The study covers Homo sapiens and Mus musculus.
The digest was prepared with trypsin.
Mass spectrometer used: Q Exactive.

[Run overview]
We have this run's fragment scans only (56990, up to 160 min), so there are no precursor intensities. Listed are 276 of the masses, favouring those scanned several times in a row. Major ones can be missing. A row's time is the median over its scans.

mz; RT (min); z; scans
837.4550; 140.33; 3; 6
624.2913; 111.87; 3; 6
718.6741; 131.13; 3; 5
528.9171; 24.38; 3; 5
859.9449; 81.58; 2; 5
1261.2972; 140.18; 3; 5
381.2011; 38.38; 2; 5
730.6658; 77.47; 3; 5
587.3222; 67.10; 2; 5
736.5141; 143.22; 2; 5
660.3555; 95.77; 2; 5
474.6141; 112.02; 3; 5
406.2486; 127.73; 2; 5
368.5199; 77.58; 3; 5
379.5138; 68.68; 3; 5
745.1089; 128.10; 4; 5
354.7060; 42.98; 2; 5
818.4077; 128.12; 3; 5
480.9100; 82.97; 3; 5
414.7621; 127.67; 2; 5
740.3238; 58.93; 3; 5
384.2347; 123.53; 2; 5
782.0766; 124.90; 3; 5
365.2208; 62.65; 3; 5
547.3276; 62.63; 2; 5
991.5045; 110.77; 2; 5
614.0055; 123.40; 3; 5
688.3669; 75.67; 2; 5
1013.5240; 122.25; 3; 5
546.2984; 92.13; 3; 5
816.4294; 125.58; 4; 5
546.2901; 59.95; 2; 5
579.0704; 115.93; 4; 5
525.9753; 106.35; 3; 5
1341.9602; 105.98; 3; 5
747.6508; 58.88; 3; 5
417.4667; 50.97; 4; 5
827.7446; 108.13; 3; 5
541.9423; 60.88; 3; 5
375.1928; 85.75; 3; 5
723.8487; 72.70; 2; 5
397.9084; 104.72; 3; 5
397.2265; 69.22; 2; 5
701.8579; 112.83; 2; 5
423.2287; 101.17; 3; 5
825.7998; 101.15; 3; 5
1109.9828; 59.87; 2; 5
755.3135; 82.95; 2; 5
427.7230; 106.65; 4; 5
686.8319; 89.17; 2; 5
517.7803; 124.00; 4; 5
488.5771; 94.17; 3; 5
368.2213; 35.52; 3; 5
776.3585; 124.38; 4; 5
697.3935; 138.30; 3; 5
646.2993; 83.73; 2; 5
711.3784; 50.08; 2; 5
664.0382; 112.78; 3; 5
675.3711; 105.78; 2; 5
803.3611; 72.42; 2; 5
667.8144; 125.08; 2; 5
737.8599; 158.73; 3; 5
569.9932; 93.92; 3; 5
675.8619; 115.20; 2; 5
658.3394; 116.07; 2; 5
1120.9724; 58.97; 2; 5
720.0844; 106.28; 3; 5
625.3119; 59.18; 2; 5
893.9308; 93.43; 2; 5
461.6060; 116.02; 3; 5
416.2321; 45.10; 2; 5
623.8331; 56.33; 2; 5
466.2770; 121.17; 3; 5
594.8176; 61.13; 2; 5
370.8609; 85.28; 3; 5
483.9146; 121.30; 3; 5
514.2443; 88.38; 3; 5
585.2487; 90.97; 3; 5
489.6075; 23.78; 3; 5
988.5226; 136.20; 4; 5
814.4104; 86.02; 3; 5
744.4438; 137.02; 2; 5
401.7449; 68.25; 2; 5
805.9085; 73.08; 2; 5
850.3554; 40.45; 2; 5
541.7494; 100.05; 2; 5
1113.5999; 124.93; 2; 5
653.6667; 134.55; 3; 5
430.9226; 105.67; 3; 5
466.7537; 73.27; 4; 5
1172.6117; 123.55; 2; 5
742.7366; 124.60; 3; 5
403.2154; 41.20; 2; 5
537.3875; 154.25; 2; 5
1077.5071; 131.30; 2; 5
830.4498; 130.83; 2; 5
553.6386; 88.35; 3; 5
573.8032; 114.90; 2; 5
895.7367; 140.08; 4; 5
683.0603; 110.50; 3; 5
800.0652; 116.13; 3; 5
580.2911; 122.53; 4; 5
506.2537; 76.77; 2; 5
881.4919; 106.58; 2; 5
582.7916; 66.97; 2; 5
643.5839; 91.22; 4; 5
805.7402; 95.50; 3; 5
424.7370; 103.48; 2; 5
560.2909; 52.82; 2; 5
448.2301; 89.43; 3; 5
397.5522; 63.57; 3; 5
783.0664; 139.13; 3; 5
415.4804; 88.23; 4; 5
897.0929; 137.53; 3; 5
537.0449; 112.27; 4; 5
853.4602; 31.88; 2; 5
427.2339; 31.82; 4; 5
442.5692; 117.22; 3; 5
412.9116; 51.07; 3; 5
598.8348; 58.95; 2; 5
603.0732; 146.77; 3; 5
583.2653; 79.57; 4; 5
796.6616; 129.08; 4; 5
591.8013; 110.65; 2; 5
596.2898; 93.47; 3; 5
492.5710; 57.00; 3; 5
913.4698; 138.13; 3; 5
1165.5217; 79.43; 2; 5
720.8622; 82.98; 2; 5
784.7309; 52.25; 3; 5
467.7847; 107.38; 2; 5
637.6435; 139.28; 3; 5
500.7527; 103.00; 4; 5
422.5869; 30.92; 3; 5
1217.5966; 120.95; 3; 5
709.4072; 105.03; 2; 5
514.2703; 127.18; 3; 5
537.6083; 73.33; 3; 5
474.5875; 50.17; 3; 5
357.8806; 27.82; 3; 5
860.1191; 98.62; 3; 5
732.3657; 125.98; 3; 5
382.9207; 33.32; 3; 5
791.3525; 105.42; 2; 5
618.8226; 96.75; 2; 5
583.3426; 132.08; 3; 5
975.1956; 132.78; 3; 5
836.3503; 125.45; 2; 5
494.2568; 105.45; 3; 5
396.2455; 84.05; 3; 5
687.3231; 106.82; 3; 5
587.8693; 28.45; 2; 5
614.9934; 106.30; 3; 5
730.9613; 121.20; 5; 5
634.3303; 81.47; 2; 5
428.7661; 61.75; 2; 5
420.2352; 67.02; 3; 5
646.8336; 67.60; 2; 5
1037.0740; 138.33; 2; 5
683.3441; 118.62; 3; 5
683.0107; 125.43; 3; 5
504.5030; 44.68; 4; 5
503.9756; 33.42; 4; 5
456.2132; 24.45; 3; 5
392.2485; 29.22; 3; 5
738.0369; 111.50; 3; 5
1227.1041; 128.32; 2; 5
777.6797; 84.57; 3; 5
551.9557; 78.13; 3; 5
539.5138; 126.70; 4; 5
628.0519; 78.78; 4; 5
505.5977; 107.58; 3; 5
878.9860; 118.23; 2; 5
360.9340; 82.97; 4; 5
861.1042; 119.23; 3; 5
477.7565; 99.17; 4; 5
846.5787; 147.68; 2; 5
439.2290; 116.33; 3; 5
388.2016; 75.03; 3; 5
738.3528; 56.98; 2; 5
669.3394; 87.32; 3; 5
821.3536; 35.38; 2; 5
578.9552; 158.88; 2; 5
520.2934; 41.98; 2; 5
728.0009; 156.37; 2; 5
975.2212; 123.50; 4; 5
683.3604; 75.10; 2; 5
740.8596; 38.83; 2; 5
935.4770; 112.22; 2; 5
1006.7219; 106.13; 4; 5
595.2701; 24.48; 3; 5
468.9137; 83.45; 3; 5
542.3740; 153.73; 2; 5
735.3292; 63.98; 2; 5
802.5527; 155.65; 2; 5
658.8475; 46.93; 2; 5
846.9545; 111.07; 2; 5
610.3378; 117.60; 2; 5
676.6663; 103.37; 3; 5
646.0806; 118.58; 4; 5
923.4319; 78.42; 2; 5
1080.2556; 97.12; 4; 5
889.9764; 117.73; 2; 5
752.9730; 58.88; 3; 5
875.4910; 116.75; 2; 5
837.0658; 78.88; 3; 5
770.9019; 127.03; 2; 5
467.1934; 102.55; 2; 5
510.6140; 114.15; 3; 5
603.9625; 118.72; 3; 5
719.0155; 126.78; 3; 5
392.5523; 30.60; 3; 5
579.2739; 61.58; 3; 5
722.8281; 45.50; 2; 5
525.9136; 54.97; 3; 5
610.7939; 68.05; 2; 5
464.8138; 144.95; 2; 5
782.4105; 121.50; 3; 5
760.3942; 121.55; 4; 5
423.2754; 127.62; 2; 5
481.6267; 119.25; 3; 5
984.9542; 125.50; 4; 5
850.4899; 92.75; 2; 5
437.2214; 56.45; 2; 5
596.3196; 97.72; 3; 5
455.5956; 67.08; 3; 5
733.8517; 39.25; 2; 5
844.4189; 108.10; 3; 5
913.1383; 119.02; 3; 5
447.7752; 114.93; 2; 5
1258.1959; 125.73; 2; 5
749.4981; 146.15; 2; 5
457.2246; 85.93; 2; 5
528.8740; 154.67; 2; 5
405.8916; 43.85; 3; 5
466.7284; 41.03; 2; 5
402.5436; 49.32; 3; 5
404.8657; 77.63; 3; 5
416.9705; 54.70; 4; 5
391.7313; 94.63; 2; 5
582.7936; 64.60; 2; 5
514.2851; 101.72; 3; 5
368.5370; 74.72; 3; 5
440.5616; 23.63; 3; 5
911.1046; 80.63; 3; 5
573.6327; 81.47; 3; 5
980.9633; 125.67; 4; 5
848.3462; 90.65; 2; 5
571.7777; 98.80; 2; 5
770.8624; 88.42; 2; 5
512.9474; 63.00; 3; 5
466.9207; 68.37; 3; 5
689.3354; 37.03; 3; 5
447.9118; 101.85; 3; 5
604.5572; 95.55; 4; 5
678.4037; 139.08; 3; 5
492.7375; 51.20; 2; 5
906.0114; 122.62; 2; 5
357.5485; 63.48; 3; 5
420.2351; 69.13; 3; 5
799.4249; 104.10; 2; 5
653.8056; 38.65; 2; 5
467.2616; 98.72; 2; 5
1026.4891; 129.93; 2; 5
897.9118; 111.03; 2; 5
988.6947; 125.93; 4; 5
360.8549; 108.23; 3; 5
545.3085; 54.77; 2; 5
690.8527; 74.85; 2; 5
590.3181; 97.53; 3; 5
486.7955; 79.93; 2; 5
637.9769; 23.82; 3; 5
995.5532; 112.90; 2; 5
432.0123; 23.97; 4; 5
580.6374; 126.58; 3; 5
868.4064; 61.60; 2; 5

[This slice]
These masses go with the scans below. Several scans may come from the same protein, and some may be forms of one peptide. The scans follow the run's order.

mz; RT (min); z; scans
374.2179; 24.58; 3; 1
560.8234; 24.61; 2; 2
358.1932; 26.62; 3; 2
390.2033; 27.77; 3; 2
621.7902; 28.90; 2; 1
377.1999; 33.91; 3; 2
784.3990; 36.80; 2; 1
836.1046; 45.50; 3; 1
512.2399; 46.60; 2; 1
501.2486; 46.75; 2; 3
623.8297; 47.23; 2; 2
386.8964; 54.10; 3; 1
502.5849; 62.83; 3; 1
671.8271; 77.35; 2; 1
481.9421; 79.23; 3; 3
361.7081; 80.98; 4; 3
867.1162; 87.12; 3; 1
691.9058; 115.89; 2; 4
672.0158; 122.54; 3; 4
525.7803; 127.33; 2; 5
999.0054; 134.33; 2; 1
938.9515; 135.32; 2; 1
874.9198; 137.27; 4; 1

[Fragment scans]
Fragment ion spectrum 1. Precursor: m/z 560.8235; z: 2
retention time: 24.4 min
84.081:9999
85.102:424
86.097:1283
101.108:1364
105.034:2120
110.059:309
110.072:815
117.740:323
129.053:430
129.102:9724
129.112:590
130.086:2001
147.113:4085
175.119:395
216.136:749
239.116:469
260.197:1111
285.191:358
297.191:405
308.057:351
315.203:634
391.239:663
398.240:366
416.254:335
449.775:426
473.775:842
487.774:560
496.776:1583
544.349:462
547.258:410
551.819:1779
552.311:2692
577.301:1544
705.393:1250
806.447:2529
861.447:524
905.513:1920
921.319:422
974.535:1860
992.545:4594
What each peak is: 147.113 = y1, 260.197 = y2, 391.239 = y3, 577.301 = y5, 705.393 = y6, 806.447 = y7, 905.513 = y8, 992.545 = y9, 496.776 = y9++, 216.136 = b2, 315.203 = b3, 416.254 = b4, 544.349 = b5, 861.447 = b8, 974.535 = b9, 487.774 = b9++, 129.102 = y1-H2O, 130.086 = y1-NH3, 297.191 = b3-H2O, 398.240 = b4-H2O, 101.108 = a1, 551.819 = precursor-H2O++, 552.311 = precursor-NH3++, 84.081 = Imm-K-NH3, 86.097 = Imm-L/I
Matches:
#1 KSVTKGEMLK, probability 0.99
Source protein: Melanoma-associated antigen B2 (MAGEB2, O15479)

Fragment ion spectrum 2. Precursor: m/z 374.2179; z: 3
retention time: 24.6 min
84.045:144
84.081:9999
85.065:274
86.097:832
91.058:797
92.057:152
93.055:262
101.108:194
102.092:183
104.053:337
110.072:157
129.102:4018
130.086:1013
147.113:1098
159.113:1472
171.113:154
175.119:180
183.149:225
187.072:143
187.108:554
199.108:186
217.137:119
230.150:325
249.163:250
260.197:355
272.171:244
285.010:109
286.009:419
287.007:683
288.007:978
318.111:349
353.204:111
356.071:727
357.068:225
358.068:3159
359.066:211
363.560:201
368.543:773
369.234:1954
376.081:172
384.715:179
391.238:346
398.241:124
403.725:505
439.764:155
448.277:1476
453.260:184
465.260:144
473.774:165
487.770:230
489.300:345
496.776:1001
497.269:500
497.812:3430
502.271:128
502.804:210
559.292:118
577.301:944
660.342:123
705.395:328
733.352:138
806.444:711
Same neutral mass as scan 1, in a different charge state and at about the same time. The peaks in common include scan 1's b9++, y1, y2, y3, y5, y6, y7 and y9++.
What each peak is: 147.113 = y1, 260.197 = y2, 391.238 = y3, 577.301 = y5, 705.395 = y6, 353.204 = y6++, 806.444 = y7, 403.725 = y7++, 453.260 = y8++, 496.776 = y9++, 487.770 = b9++, 129.102 = y1-H2O, 130.086 = y1-NH3, 502.271 = y4-H2O, 559.292 = y5-H2O, 199.108 = b2-NH3, 398.241 = b4-H2O, 101.108 = a1, 368.543 = precursor-NH3+++, 318.111 = int GEM, 84.045 = Imm-E-H2O, 84.081 = Imm-K-NH3, 86.097 = Imm-L/I, 104.053 = Imm-M
Matches:
#1 KSVTKGEMLK, probability 0.99
Source protein: Melanoma-associated antigen B2 (MAGEB2, O15479)

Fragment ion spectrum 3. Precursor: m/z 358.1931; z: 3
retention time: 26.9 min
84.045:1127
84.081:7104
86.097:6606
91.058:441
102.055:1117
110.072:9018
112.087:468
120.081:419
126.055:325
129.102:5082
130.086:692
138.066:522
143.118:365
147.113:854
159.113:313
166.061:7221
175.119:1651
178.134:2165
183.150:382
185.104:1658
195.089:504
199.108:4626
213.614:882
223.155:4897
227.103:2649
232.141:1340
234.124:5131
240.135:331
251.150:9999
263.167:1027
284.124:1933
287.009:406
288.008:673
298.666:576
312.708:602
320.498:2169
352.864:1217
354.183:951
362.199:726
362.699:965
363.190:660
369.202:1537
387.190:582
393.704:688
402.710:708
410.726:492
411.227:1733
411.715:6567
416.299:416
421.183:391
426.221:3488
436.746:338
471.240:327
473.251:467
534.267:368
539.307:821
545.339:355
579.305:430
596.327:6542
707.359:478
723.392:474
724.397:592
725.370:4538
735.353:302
What each peak is: 175.119 = y1, 232.141 = y2, 369.202 = y3, 185.104 = y3++, 426.221 = y4, 213.614 = y4++, 539.307 = y5, 596.327 = y6, 298.666 = y6++, 725.370 = y7, 363.190 = y7++, 411.715 = y8++, 320.498 = y9+++, 251.150 = b2, 534.267 = b5, 579.305 = y6-NH3, 707.359 = y7-H2O, 354.183 = y7-H2O++, 402.710 = y8-H2O++, 471.240 = y9-H2O++, 223.155 = a2, 195.089 = int GH, 199.108 = int PE-CO, 227.103 = int PE, 284.124 = int PEG, 421.183 = int HPEG, 84.045 = Imm-E-H2O, 86.097 = Imm-L/I, 102.055 = Imm-E, 110.072 = Imm-H, 112.087 = Imm-R-NH3
Matches:
#1 LHPEGLGHGR, probability 0.99
Source protein: Serine/threonine-protein kinase PINK1, mitochondrial (PINK1, Q9BXM7)

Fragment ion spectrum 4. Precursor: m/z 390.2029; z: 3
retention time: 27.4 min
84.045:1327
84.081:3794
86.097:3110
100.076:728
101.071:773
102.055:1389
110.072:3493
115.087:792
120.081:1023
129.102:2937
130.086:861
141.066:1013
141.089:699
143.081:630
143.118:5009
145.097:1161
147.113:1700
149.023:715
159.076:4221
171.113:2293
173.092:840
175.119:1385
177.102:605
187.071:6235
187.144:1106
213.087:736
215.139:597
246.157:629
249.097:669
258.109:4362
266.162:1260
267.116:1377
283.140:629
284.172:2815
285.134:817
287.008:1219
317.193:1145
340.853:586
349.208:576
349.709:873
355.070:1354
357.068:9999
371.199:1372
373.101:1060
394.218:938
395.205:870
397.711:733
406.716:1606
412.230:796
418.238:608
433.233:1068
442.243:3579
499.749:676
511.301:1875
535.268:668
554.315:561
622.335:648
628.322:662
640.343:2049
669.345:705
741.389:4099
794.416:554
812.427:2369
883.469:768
What each peak is: 147.113 = y1, 284.172 = y2, 412.230 = y3, 511.301 = y4, 640.343 = y5, 741.389 = y6, 371.199 = y6++, 812.427 = y7, 406.716 = y7++, 883.469 = y8, 499.749 = y9++, 535.268 = y10++, 171.113 = b2, 129.102 = y1-H2O, 130.086 = y1-NH3, 266.162 = y2-H2O, 394.218 = y3-H2O, 395.205 = y3-NH3, 622.335 = y5-H2O, 794.416 = y7-H2O, 397.711 = y7-H2O++, 433.233 = y8-H2O++, 143.118 = a2, 258.109 = int ADA, 84.045 = Imm-E-H2O, 84.081 = Imm-K-NH3, 101.071 = Imm-Q, 102.055 = Imm-E, 110.072 = Imm-H
Matches:
#1 VADAATEVQHK, probability 0.99
Source protein: Centrosomal protein of 170 kDa (CEP170, Q5SW79)

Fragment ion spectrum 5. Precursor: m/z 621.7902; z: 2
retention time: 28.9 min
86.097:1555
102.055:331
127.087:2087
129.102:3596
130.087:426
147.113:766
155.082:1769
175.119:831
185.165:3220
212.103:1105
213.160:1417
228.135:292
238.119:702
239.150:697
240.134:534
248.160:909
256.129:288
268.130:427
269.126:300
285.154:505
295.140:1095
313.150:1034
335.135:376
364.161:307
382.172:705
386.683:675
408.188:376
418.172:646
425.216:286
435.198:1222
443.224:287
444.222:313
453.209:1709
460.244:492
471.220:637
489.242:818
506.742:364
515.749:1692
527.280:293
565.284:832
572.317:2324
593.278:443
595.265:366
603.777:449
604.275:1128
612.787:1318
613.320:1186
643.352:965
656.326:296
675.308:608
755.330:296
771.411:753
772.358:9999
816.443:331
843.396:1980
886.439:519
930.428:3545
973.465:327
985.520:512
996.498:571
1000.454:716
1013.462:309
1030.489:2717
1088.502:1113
What each peak is: 175.119 = y1, 489.242 = y4, 675.308 = y6, 772.358 = y7, 386.683 = y7++, 843.396 = y8, 930.428 = y9, 1088.502 = y11, 593.278 = y12++, 155.082 = b2, 212.103 = b3, 313.150 = b4, 471.220 = b6, 755.330 = y7-NH3, 1013.462 = y10-H2O, 295.140 = b4-H2O, 382.172 = b5-H2O, 453.209 = b6-H2O, 127.087 = a2, 285.154 = a4, 443.224 = a6, 612.787 = precursor-H2O++, 238.119 = int PGT-H2O, 256.129 = int PGT, 102.055 = Imm-E
Matches:
#1 GPGTSAPGEGQER, probability 0.99
Source protein: Serine/threonine-protein kinase PINK1, mitochondrial (PINK1, Q9BXM7)

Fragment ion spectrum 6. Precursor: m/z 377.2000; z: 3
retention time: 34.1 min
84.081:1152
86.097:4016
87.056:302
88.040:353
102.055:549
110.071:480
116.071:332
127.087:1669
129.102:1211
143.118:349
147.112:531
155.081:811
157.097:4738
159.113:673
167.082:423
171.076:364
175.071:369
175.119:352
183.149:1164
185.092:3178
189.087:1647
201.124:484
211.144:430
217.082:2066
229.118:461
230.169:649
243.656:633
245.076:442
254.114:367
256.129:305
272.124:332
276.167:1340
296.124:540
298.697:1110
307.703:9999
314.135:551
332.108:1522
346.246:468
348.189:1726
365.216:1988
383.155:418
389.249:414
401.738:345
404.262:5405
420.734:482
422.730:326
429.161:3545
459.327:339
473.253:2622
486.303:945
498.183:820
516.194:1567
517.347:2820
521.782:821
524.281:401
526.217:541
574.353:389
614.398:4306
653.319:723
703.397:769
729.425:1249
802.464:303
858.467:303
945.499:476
What each peak is: 147.112 = y1, 404.262 = y3, 517.347 = y4, 614.398 = y5, 307.703 = y5++, 729.425 = y6, 365.216 = y6++, 858.467 = y7, 945.499 = y8, 473.253 = y8++, 521.782 = y9++, 348.189 = y9+++, 185.092 = b2, 272.124 = b3, 516.194 = b5, 129.102 = y1-H2O, 298.697 = y5-H2O++, 420.734 = y7-H2O++, 167.082 = b2-H2O, 254.114 = b3-H2O, 383.155 = b4-H2O, 498.183 = b5-H2O, 157.097 = a2, 183.149 = int PL-CO, 189.087 = int SE-CO, 211.144 = int PL, 217.082 = int SE, 245.076 = int ED, 296.124 = int PSE-H2O, 314.135 = int PSE, 332.108 = int SED, 429.161 = int PSED, 526.217 = int PSEDP, 84.081 = Imm-K-NH3, 86.097 = Imm-L/I, 88.040 = Imm-D, 102.055 = Imm-E
Matches:
#1 SPSEDPLTRK, probability 0.99
Source protein: Melanoma-associated antigen B2 (MAGEB2, O15479)

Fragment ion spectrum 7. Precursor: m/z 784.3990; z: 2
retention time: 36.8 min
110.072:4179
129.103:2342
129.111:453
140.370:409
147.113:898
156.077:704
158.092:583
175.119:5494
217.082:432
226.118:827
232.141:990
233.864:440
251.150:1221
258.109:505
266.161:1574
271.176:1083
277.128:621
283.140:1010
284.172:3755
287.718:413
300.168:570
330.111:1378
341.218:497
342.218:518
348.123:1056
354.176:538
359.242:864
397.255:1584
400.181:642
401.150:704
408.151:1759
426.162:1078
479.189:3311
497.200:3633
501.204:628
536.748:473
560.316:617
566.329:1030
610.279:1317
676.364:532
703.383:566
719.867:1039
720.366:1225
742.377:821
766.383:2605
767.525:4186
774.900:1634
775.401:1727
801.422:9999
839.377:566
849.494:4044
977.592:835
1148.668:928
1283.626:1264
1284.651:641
What each peak is: 147.113 = y1, 284.172 = y2, 397.255 = y3, 849.494 = y8, 977.592 = y9, 676.364 = y13++, 719.867 = y14++, 217.082 = b2, 348.123 = b3, 536.748 = b11++, 129.103 = y1-H2O, 266.161 = y2-H2O, 330.111 = b3-H2O, 401.150 = b4-H2O, 775.401 = precursor-H2O++, 283.140 = int PAN, 354.176 = int PANA, 566.329 = int PANAVL, 110.072 = Imm-H, 720.366 = y14++ 13C
Matches:
#1 ESMAGN[+0.9840]KPANAVLHK, probability 0.95
Source protein: Chromodomain-helicase-DNA-binding protein 4 (CHD4, Q14839)

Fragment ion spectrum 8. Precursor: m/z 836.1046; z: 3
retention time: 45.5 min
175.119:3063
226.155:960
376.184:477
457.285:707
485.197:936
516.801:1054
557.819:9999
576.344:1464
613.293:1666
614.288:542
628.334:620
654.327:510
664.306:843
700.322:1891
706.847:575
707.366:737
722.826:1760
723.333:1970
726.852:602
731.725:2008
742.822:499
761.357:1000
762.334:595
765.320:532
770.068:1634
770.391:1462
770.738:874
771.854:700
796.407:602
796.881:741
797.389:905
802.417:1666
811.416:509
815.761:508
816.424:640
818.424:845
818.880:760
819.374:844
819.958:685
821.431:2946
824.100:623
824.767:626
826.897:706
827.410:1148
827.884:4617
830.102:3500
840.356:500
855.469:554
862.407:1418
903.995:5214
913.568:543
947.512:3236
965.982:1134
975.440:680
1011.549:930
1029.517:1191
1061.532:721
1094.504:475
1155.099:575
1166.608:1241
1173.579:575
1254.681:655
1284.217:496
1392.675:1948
What each peak is: 175.119 = y1, 576.344 = y5, 557.819 = y10++, 707.366 = y13++, 819.958 = y15++, 855.469 = y16++, 903.995 = y17++, 947.512 = y18++, 1011.549 = y19++, 731.725 = y21+++, 770.068 = y22+++, 802.417 = y23+++, 485.197 = b5, 613.293 = b6, 700.322 = b7, 797.389 = b8, 1392.675 = b14, 965.982 = b19++, 1166.608 = b23++, 1173.579 = b12-NH3, 830.102 = precursor-H2O+++, 226.155 = int PK
Matches:
#1 TPDGNKSPAPKPSDLRPGDVSSKR, probability 0.90
Source protein: Caldesmon (CALD1, Q05682)

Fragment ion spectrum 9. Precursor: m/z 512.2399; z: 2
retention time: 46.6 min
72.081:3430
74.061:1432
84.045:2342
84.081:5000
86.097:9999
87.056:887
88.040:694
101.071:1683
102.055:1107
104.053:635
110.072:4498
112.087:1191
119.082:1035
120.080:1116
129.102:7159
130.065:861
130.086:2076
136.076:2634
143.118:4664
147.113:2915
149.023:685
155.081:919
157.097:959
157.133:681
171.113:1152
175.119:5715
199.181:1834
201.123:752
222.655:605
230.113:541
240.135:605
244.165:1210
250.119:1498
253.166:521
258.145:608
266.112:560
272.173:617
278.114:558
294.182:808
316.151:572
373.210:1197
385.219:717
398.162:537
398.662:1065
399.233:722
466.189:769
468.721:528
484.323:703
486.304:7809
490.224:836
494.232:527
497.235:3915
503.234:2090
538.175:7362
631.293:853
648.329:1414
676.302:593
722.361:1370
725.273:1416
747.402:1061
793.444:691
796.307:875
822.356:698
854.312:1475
What each peak is: none
Matches: no peptide assigned

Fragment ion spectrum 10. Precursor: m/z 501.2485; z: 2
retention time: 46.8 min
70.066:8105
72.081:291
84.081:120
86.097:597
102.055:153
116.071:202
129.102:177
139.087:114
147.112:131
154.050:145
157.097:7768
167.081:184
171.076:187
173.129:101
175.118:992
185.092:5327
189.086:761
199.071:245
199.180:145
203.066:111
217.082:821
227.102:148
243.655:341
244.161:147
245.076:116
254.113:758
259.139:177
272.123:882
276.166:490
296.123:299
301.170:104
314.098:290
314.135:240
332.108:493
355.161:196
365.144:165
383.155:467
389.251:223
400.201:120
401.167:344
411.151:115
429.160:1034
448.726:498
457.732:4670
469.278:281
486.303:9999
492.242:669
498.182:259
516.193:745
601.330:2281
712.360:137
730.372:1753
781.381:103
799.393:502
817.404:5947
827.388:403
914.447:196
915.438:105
Compared with scan 6, this peptide measures about 128.10 Da lighter. Recurring here: that scan's b2, b3 and b5. Shifted by that mass, divided by the ion's charge: scan 6's y3 to 276.166 (y2 here), y4 to 389.251 (y3 here), y5 to 486.303 (y4 here), y5++ to 243.655 (y4++ here), y6 to 601.330 (y5 here).
What each peak is: 175.118 = y1, 276.166 = y2, 389.251 = y3, 486.303 = y4, 243.655 = y4++, 601.330 = y5, 301.170 = y5++, 730.372 = y6, 817.404 = y7, 457.732 = y8++, 185.092 = b2, 272.123 = b3, 401.167 = b4, 516.193 = b5, 259.139 = y2-NH3, 469.278 = y4-NH3, 712.360 = y6-H2O, 799.393 = y7-H2O, 400.201 = y7-H2O++, 448.726 = y8-H2O++, 167.081 = b2-H2O, 254.113 = b3-H2O, 383.155 = b4-H2O, 498.182 = b5-H2O, 157.097 = a2, 492.242 = precursor-H2O++, 189.086 = int SE-CO, 199.071 = int SE-H2O, 217.082 = int SE, 245.076 = int ED, 296.123 = int PSE-H2O, 314.098 = int SED-H2O, 314.135 = int PSE, 332.108 = int SED, 429.160 = int PSED, 70.066 = Imm-P, 86.097 = Imm-L/I, 102.055 = Imm-E
Matches:
#1 SPSEDPLTR, probability 0.99
Source protein: Melanoma-associated antigen B2 (MAGEB2, O15479)

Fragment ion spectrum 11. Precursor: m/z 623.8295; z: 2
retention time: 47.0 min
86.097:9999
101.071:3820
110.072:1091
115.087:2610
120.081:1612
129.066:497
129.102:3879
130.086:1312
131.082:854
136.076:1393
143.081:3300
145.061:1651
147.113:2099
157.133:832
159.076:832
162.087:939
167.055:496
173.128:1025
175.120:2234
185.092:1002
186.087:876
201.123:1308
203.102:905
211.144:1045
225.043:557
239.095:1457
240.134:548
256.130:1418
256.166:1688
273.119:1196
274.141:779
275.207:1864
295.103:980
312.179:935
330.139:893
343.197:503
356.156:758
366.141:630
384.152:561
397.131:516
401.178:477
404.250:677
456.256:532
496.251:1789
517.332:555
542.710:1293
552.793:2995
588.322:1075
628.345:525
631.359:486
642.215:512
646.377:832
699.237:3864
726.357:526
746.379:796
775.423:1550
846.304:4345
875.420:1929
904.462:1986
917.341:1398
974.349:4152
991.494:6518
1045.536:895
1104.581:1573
What each peak is: 147.113 = y1, 275.207 = y2, 404.250 = y3, 517.332 = y4, 646.377 = y5, 775.423 = y6, 904.462 = y7, 991.494 = y8, 496.251 = y8++, 1104.581 = y9, 552.793 = y9++, 143.081 = b2, 256.166 = b3, 343.197 = b4, 129.102 = y1-H2O, 130.086 = y1-NH3, 115.087 = a2, 173.128 = int LS-CO, 201.123 = int LS, 86.097 = Imm-L/I
Matches:
#1 AALSEEELEKK, probability 0.99
Source protein: Eukaryotic translation initiation factor 4 gamma 1 (EIF4G1, Q04637)

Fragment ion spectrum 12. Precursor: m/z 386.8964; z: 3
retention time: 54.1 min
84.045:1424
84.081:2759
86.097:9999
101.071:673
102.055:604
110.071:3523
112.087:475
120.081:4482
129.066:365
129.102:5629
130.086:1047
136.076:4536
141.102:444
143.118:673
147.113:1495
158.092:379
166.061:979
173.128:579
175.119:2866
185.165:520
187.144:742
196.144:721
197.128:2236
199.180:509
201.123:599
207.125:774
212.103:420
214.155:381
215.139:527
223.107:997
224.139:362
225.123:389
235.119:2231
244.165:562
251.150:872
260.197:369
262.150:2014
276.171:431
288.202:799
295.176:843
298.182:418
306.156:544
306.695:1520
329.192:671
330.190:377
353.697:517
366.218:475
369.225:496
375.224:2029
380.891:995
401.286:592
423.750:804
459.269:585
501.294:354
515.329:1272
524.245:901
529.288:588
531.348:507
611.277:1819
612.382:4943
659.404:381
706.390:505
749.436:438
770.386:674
What each peak is: 175.119 = y1, 288.202 = y2, 401.286 = y3, 515.329 = y4, 612.382 = y5, 306.695 = y5++, 749.436 = y6, 375.224 = y6++, 423.750 = y7++, 459.269 = y8++, 158.092 = y1-NH3, 298.182 = y5-NH3++, 224.139 = b2-H2O, 225.123 = b2-NH3, 295.176 = b3-H2O, 529.288 = b5-H2O, 101.071 = a1, 214.155 = a2, 380.891 = precursor-H2O+++, 207.125 = int PH-CO, 212.103 = int PN, 235.119 = int PH, 306.156 = int APH, 84.045 = Imm-Q-NH3, 86.097 = Imm-L/I, 110.071 = Imm-H, 112.087 = Imm-R-NH3
Matches:
#1 QLAPHPNIIR, probability 0.99
Source protein: Serine/threonine-protein kinase PINK1, mitochondrial (PINK1, Q9BXM7)

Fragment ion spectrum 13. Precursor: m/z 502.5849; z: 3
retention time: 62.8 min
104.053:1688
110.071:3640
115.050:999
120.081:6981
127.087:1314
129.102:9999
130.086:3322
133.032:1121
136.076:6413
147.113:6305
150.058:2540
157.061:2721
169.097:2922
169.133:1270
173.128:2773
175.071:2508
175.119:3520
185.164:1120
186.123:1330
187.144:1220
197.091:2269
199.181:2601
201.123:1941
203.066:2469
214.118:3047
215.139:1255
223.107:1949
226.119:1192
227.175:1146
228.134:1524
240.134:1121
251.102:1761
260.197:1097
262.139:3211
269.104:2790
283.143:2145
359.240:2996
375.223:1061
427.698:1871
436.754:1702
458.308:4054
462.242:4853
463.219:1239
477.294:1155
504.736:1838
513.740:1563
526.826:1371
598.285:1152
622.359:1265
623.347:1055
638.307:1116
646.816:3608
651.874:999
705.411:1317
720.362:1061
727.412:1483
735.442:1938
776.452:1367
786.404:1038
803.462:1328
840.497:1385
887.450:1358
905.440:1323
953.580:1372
What each peak is: 147.113 = y1, 262.139 = y2, 375.223 = y3, 786.404 = y6, 887.450 = y7, 598.285 = y10++, 646.816 = y11++, 214.118 = b2, 129.102 = y1-H2O, 130.086 = y1-NH3, 638.307 = y11-NH3++, 197.091 = b2-NH3, 186.123 = a2, 110.071 = Imm-H, 120.081 = Imm-F, 136.076 = Imm-Y
Matches:
#1 VNPNGHTYTFIDK, probability 0.99
Source protein: Melanoma-associated antigen B2 (MAGEB2, O15479)

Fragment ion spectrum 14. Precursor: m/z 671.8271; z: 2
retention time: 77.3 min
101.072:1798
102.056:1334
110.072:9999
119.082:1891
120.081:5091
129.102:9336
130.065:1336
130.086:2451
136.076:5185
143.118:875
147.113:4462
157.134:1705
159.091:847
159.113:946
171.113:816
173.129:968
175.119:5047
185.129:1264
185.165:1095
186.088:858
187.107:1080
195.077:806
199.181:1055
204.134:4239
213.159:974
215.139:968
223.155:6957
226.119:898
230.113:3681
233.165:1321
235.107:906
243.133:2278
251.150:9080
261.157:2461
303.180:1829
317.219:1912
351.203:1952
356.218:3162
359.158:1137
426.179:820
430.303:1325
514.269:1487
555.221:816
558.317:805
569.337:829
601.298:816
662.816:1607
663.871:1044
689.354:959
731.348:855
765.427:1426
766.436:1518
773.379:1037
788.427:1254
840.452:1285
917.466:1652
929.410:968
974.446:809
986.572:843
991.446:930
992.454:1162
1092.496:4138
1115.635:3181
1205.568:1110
What each peak is: 147.113 = y1, 204.134 = y2, 351.203 = y3, 514.269 = y4, 601.298 = y5, 773.379 = y7, 991.446 = y9, 1092.496 = y10, 1205.568 = y11, 251.150 = b2, 992.454 = b9, 129.102 = y1-H2O, 130.086 = y1-NH3, 187.107 = y2-NH3, 974.446 = b9-H2O, 223.155 = a2, 662.816 = precursor-H2O++, 215.139 = int LT, 110.072 = Imm-H, 120.081 = Imm-F, 136.076 = Imm-Y
Matches:
#1 HLTSMATSYFGK, probability 0.99
Source protein: Golgi apparatus membrane protein TVP23 homolog B (TVP23B, Q9NYZ1) (or a close relative)

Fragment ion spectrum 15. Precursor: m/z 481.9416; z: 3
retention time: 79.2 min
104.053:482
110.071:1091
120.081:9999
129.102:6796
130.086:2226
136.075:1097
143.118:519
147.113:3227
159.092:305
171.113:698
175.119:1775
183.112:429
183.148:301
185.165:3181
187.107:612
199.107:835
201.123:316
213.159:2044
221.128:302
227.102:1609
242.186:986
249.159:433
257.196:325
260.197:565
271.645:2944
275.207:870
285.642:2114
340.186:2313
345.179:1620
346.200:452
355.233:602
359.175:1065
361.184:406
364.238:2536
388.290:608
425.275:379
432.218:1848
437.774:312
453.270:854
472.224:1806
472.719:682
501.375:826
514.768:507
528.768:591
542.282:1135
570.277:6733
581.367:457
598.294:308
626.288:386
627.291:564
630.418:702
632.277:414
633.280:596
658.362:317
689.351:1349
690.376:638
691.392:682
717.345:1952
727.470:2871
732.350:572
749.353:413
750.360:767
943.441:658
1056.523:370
What each peak is: 147.113 = y1, 275.207 = y2, 388.290 = y3, 501.375 = y4, 630.418 = y5, 727.470 = y6, 364.238 = y6++, 437.774 = y7++, 570.277 = b4, 285.642 = b4++, 717.345 = b5, 359.175 = b5++, 943.441 = b7, 472.224 = b7++, 1056.523 = b8, 528.768 = b8++, 129.102 = y1-H2O, 130.086 = y1-NH3, 257.196 = y2-H2O, 355.233 = y6-H2O++, 542.282 = a4, 689.351 = a5, 199.107 = int PE-CO, 227.102 = int PE, 242.186 = int LK, 340.186 = int PEI, 453.270 = int PEIL, 581.367 = int PEILK, 110.071 = Imm-H, 120.081 = Imm-F
Matches:
#1 FREHFPEILKK, probability 0.99
Source protein: Melanoma-associated antigen B2 (MAGEB2, O15479)

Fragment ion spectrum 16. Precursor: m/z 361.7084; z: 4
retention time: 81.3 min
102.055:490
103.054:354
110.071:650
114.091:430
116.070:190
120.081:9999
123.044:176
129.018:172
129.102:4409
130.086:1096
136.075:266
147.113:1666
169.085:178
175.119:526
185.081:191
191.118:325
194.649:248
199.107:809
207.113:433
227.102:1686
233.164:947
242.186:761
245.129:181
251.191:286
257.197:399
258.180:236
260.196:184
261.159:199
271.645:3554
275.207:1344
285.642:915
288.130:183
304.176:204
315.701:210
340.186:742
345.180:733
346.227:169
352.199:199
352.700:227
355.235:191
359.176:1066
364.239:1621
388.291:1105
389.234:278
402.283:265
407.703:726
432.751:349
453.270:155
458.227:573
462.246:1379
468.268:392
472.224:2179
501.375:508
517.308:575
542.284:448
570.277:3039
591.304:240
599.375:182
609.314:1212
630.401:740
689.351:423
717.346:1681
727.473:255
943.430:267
Same neutral mass as scan 15, in a different charge state, but 2 min later. The peaks in common include that scan's b5++, b7++, y1, y2, y3, y4, y6 and y6++.
What each peak is: 147.113 = y1, 275.207 = y2, 388.291 = y3, 194.649 = y3++, 501.375 = y4, 251.191 = y4++, 727.473 = y6, 364.239 = y6++, 304.176 = b2, 570.277 = b4, 285.642 = b4++, 717.346 = b5, 359.176 = b5++, 407.703 = b6++, 472.224 = b7++, 129.102 = y1-H2O, 130.086 = y1-NH3, 257.197 = y2-H2O, 258.180 = y2-NH3, 355.235 = y6-H2O++, 542.284 = a4, 689.351 = a5, 199.107 = int PE-CO, 227.102 = int PE, 242.186 = int LK, 245.129 = int FP, 340.186 = int PEI, 453.270 = int PEIL, 102.055 = Imm-E, 110.071 = Imm-H, 120.081 = Imm-F
Matches:
#1 FREHFPEILKK, probability 0.99
Source protein: Melanoma-associated antigen B2 (MAGEB2, O15479)

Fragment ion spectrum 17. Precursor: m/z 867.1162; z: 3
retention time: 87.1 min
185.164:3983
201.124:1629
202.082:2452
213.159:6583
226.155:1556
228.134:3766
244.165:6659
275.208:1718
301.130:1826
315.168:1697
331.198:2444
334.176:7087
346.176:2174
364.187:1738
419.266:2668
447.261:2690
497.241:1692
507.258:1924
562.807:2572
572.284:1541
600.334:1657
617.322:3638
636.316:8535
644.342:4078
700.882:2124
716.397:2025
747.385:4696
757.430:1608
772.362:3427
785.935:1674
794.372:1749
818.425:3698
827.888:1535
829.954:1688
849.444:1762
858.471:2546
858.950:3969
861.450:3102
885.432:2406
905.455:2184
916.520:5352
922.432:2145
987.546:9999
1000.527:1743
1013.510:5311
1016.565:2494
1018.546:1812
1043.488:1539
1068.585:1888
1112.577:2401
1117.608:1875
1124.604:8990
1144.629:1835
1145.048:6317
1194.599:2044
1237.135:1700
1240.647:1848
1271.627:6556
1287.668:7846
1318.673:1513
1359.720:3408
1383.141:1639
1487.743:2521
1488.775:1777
What each peak is: 275.208 = y2, 1016.565 = y8, 1144.629 = y9, 1359.720 = y11, 226.155 = b2, 772.362 = b7, 1013.510 = b9, 507.258 = b9++, 1112.577 = b10, 1240.647 = b11, 849.444 = y14-NH3++, 861.450 = precursor-NH3+++
Matches:
#1 KPASEMQLQVQSQQEELEQLKK, probability 0.90
Source protein: TBC1 domain family member 2B (TBC1D2B, Q9UPU7)

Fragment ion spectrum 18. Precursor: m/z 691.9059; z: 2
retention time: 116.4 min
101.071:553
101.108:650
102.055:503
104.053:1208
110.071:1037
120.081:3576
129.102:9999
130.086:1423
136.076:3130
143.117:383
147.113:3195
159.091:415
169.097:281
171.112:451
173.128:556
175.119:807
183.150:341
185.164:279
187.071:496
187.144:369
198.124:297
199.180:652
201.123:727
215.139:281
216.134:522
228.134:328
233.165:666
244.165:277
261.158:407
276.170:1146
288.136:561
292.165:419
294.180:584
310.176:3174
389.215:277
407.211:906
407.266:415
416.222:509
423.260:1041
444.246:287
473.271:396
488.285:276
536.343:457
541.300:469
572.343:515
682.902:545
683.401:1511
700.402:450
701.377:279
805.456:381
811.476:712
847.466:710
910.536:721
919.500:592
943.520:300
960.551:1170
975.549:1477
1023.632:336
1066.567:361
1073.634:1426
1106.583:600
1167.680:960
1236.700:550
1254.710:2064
What each peak is: 147.113 = y1, 310.176 = y2, 423.260 = y3, 536.343 = y4, 811.476 = y6, 910.536 = y7, 1023.632 = y8, 1167.680 = y10, 1254.710 = y11, 216.134 = b2, 473.271 = b5, 572.343 = b6, 700.402 = b7, 847.466 = b8, 960.551 = b9, 1073.634 = b10, 1236.700 = b11, 129.102 = y1-H2O, 130.086 = y1-NH3, 292.165 = y2-H2O, 198.124 = b2-H2O, 943.520 = b9-NH3, 101.108 = a1, 682.902 = precursor-H2O++, 173.128 = int SL-CO, 201.123 = int SL, 228.134 = int VQ, 233.165 = int FL-CO, 261.158 = int FL, 389.215 = int QFL, 488.285 = int LVQF, 101.071 = Imm-Q, 120.081 = Imm-F, 136.076 = Imm-Y
Matches:
#1 KSGSLVQFLLYK, probability 0.99
Source protein: Melanoma-associated antigen B2 (MAGEB2, O15479)

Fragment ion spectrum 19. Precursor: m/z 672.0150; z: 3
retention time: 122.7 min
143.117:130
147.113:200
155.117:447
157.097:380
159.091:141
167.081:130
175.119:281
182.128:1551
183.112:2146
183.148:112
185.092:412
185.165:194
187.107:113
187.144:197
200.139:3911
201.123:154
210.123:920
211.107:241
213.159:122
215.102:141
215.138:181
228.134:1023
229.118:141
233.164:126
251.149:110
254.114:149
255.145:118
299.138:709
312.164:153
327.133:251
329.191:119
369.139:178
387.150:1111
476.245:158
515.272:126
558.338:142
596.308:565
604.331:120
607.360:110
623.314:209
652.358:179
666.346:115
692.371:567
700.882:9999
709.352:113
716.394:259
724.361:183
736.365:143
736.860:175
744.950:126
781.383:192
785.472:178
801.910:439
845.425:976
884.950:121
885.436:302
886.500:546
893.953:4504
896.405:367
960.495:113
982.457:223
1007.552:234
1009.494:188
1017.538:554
What each peak is: 175.119 = y1, 329.191 = y3, 515.272 = y4, 652.358 = y10++, 700.882 = y11++, 801.910 = y13++, 845.425 = y14++, 893.953 = y15++, 596.308 = y15+++, 228.134 = b2, 255.145 = y2-NH3, 312.164 = y3-NH3, 692.371 = y11-NH3++, 884.950 = y15-H2O++, 885.436 = y15-NH3++, 210.123 = b2-H2O, 211.107 = b2-NH3, 200.139 = a2, 157.097 = int PS-CO, 167.081 = int PS-H2O, 185.092 = int PS, 387.150 = int PSSD, 159.091 = Imm-W
Matches:
#1 QVPSSDPPRFQFLWGPR, probability 0.99
Source protein: Melanoma-associated antigen B2 (MAGEB2, O15479)

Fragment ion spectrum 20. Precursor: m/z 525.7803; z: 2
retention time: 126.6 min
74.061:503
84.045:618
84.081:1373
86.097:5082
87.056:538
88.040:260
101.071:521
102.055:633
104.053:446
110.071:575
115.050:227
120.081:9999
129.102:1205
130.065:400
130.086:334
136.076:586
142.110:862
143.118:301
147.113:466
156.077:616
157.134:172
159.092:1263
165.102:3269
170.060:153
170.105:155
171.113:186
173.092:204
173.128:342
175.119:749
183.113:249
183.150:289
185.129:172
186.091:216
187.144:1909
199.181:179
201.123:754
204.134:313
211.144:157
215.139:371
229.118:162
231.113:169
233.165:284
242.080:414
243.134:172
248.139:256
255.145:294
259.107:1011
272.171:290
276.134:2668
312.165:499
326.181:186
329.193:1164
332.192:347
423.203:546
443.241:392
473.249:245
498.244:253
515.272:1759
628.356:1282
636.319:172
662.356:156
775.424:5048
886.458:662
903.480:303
Against scan 19, this peptide measures about 963.48 Da lighter. The peaks in common include that scan's y1, y3 and y4.
What each peak is: 175.119 = y1, 272.171 = y2, 329.193 = y3, 515.272 = y4, 628.356 = y5, 775.424 = y6, 903.480 = y7, 276.134 = b2, 423.203 = b3, 255.145 = y2-NH3, 312.165 = y3-NH3, 498.244 = y4-NH3, 886.458 = y7-NH3, 259.107 = b2-NH3, 248.139 = a2, 84.045 = Imm-Q-NH3, 86.097 = Imm-L/I, 101.071 = Imm-Q, 120.081 = Imm-F, 159.092 = Imm-W
Matches:
#1 FQFLWGPR, probability 0.99
Source protein: Melanoma-associated antigen B2 (MAGEB2, O15479)

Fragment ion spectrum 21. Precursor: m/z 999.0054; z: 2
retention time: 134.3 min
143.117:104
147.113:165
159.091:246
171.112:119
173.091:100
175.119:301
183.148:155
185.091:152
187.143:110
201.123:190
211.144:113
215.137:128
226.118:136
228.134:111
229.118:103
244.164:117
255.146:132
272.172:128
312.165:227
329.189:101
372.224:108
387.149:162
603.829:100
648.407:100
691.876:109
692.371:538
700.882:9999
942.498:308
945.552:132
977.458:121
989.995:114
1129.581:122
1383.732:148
Relative to scan 19, the neutral mass is about 17.03 Da lighter. Shared peaks include scan 19's y1, y3 and y11++.
What each peak is: 175.119 = y1, 272.172 = y2, 329.189 = y3, 603.829 = y9++, 700.882 = y11++, 255.146 = y2-NH3, 312.165 = y3-NH3, 1383.732 = y11-NH3, 692.371 = y11-NH3++, 989.995 = precursor-H2O++, 185.091 = int PS, 387.149 = int PSSD, 159.091 = Imm-W
Matches:
#1 [-17.0265]-QVPSSDPPRFQFLWGPR, probability 0.90
Source protein: Melanoma-associated antigen B2 (MAGEB2, O15479)

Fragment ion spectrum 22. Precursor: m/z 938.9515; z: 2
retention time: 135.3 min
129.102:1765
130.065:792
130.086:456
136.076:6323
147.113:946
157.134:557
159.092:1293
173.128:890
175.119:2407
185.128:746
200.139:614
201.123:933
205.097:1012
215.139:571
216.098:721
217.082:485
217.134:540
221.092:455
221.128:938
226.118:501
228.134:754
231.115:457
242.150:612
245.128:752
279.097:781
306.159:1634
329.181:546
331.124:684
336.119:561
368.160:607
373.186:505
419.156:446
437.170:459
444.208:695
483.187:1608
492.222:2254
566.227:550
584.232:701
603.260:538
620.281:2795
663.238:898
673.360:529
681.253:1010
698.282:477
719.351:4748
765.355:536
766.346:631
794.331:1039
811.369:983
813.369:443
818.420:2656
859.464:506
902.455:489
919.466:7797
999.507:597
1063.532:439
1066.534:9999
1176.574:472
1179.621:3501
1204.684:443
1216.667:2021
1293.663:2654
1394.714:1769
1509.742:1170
What each peak is: 175.119 = y1, 306.159 = y2, 492.222 = y4, 620.281 = y5, 719.351 = y6, 818.420 = y7, 919.466 = y8, 1066.534 = y9, 1179.621 = y10, 1293.663 = y11, 1394.714 = y12, 1509.742 = y13, 205.097 = b2, 368.160 = b3, 483.187 = b4, 584.232 = b5, 698.282 = b6, 811.369 = b7, 603.260 = y5-NH3, 566.227 = b5-H2O, 681.253 = b6-NH3, 794.331 = b7-NH3, 173.128 = int TV-CO, 200.139 = int NL-CO, 201.123 = int TV, 216.098 = int TN, 217.082 = int DT, 221.092 = int GY, 228.134 = int NL, 279.097 = int YD, 329.181 = int TNL, 331.124 = int DTN, 336.119 = int GYD, 437.170 = int GYDT, 444.208 = int DTNL, 136.076 = Imm-Y
Matches:
#1 FGYDTNLFTVVQGEMR, probability 0.99
Source protein: Centrosomal protein of 170 kDa (CEP170, Q5SW79)

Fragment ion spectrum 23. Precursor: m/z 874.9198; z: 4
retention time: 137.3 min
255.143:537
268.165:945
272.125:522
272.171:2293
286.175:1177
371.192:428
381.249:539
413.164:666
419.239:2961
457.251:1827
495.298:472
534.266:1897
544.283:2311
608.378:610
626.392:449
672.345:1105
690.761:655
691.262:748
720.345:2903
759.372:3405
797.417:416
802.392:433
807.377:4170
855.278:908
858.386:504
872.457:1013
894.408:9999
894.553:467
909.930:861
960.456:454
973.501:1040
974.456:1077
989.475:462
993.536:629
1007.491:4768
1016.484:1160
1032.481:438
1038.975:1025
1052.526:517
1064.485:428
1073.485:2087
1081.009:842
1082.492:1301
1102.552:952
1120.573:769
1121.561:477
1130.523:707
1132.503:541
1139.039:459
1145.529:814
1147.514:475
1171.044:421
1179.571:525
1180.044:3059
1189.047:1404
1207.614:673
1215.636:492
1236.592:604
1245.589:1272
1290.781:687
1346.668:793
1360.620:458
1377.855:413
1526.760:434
What each peak is: 272.171 = y2, 419.239 = y3, 534.266 = y4, 720.345 = y5, 807.377 = y6, 894.408 = y7, 1007.491 = y8, 1120.573 = y9, 1207.614 = y10, 1132.503 = b10, 1245.589 = b11, 1360.620 = b12, 1016.484 = b18++, 1081.009 = b19++, 1145.529 = b20++, 1189.047 = b21++, 255.143 = y2-NH3, 989.475 = y8-H2O, 1180.044 = b21-H2O++
Matches:
#1 VNPN[+0.9840]GHTYTFIDKVDLTDEESLLSSWDFPR, probability 0.70
#2 VN[+0.9840]PNGHTYTFIDKVDLTDEESLLSSWDFPR, probability 0.15
#3 none of these, probability 0.15
Positional isomers that this scan does not fully resolve.
Source protein: Melanoma-associated antigen B2 (MAGEB2, O15479)

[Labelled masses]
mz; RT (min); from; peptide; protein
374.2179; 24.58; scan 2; KSVTKGEMLK; MAGEB2
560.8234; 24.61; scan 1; KSVTKGEMLK; MAGEB2
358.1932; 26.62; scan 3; LHPEGLGHGR; PINK1
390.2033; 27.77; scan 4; VADAATEVQHK; CEP170
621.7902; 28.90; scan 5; GPGTSAPGEGQER; PINK1
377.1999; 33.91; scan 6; SPSEDPLTRK; MAGEB2
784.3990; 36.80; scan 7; ESMAGN[+0.9840]KPANAVLHK; CHD4
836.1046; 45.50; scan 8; TPDGNKSPAPKPSDLRPGDVSSKR; CALD1
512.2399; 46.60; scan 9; unknown; -
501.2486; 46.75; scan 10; SPSEDPLTR; MAGEB2
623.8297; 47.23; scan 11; AALSEEELEKK; EIF4G1
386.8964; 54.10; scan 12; QLAPHPNIIR; PINK1
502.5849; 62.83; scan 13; VNPNGHTYTFIDK; MAGEB2
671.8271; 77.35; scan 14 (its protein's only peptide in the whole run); HLTSMATSYFGK; TVP23B (or a close relative) (rests on one peptide)
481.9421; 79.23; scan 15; FREHFPEILKK; MAGEB2
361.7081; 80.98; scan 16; FREHFPEILKK; MAGEB2
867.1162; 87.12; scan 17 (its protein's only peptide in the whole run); KPASEMQLQVQSQQEELEQLKK; TBC1D2B (rests on one peptide)
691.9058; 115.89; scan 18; KSGSLVQFLLYK; MAGEB2
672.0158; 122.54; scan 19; QVPSSDPPRFQFLWGPR; MAGEB2
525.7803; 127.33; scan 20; FQFLWGPR; MAGEB2
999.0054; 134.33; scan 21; [-17.0265]-QVPSSDPPRFQFLWGPR; MAGEB2
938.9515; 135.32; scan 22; FGYDTNLFTVVQGEMR; CEP170
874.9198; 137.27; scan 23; VNPN[+0.9840]GHTYTFIDKVDLTDEESLLSSWDFPR (site uncertain); MAGEB2

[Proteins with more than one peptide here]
- Scans 1, 2, 6, 10, 13, 15, 16, 18, 19, 20, 21 and 23: 9 peptides of Melanoma-associated antigen B2 (MAGEB2, O15479). These scans cover residues 105-125, 130-139, 145-155, 171-200 and 262-278 of its 319 residues.
- Scans 3, 5 and 12: 3 peptides of Serine/threonine-protein kinase PINK1, mitochondrial (PINK1, Q9BXM7). These scans cover residues 195-207, 267-276 and 303-312 of its 581 residues.
- Scans 4 and 22: 2 peptides of Centrosomal protein of 170 kDa (CEP170, Q5SW79). These scans cover residues 89-104 and 143-153 of its 1584 residues.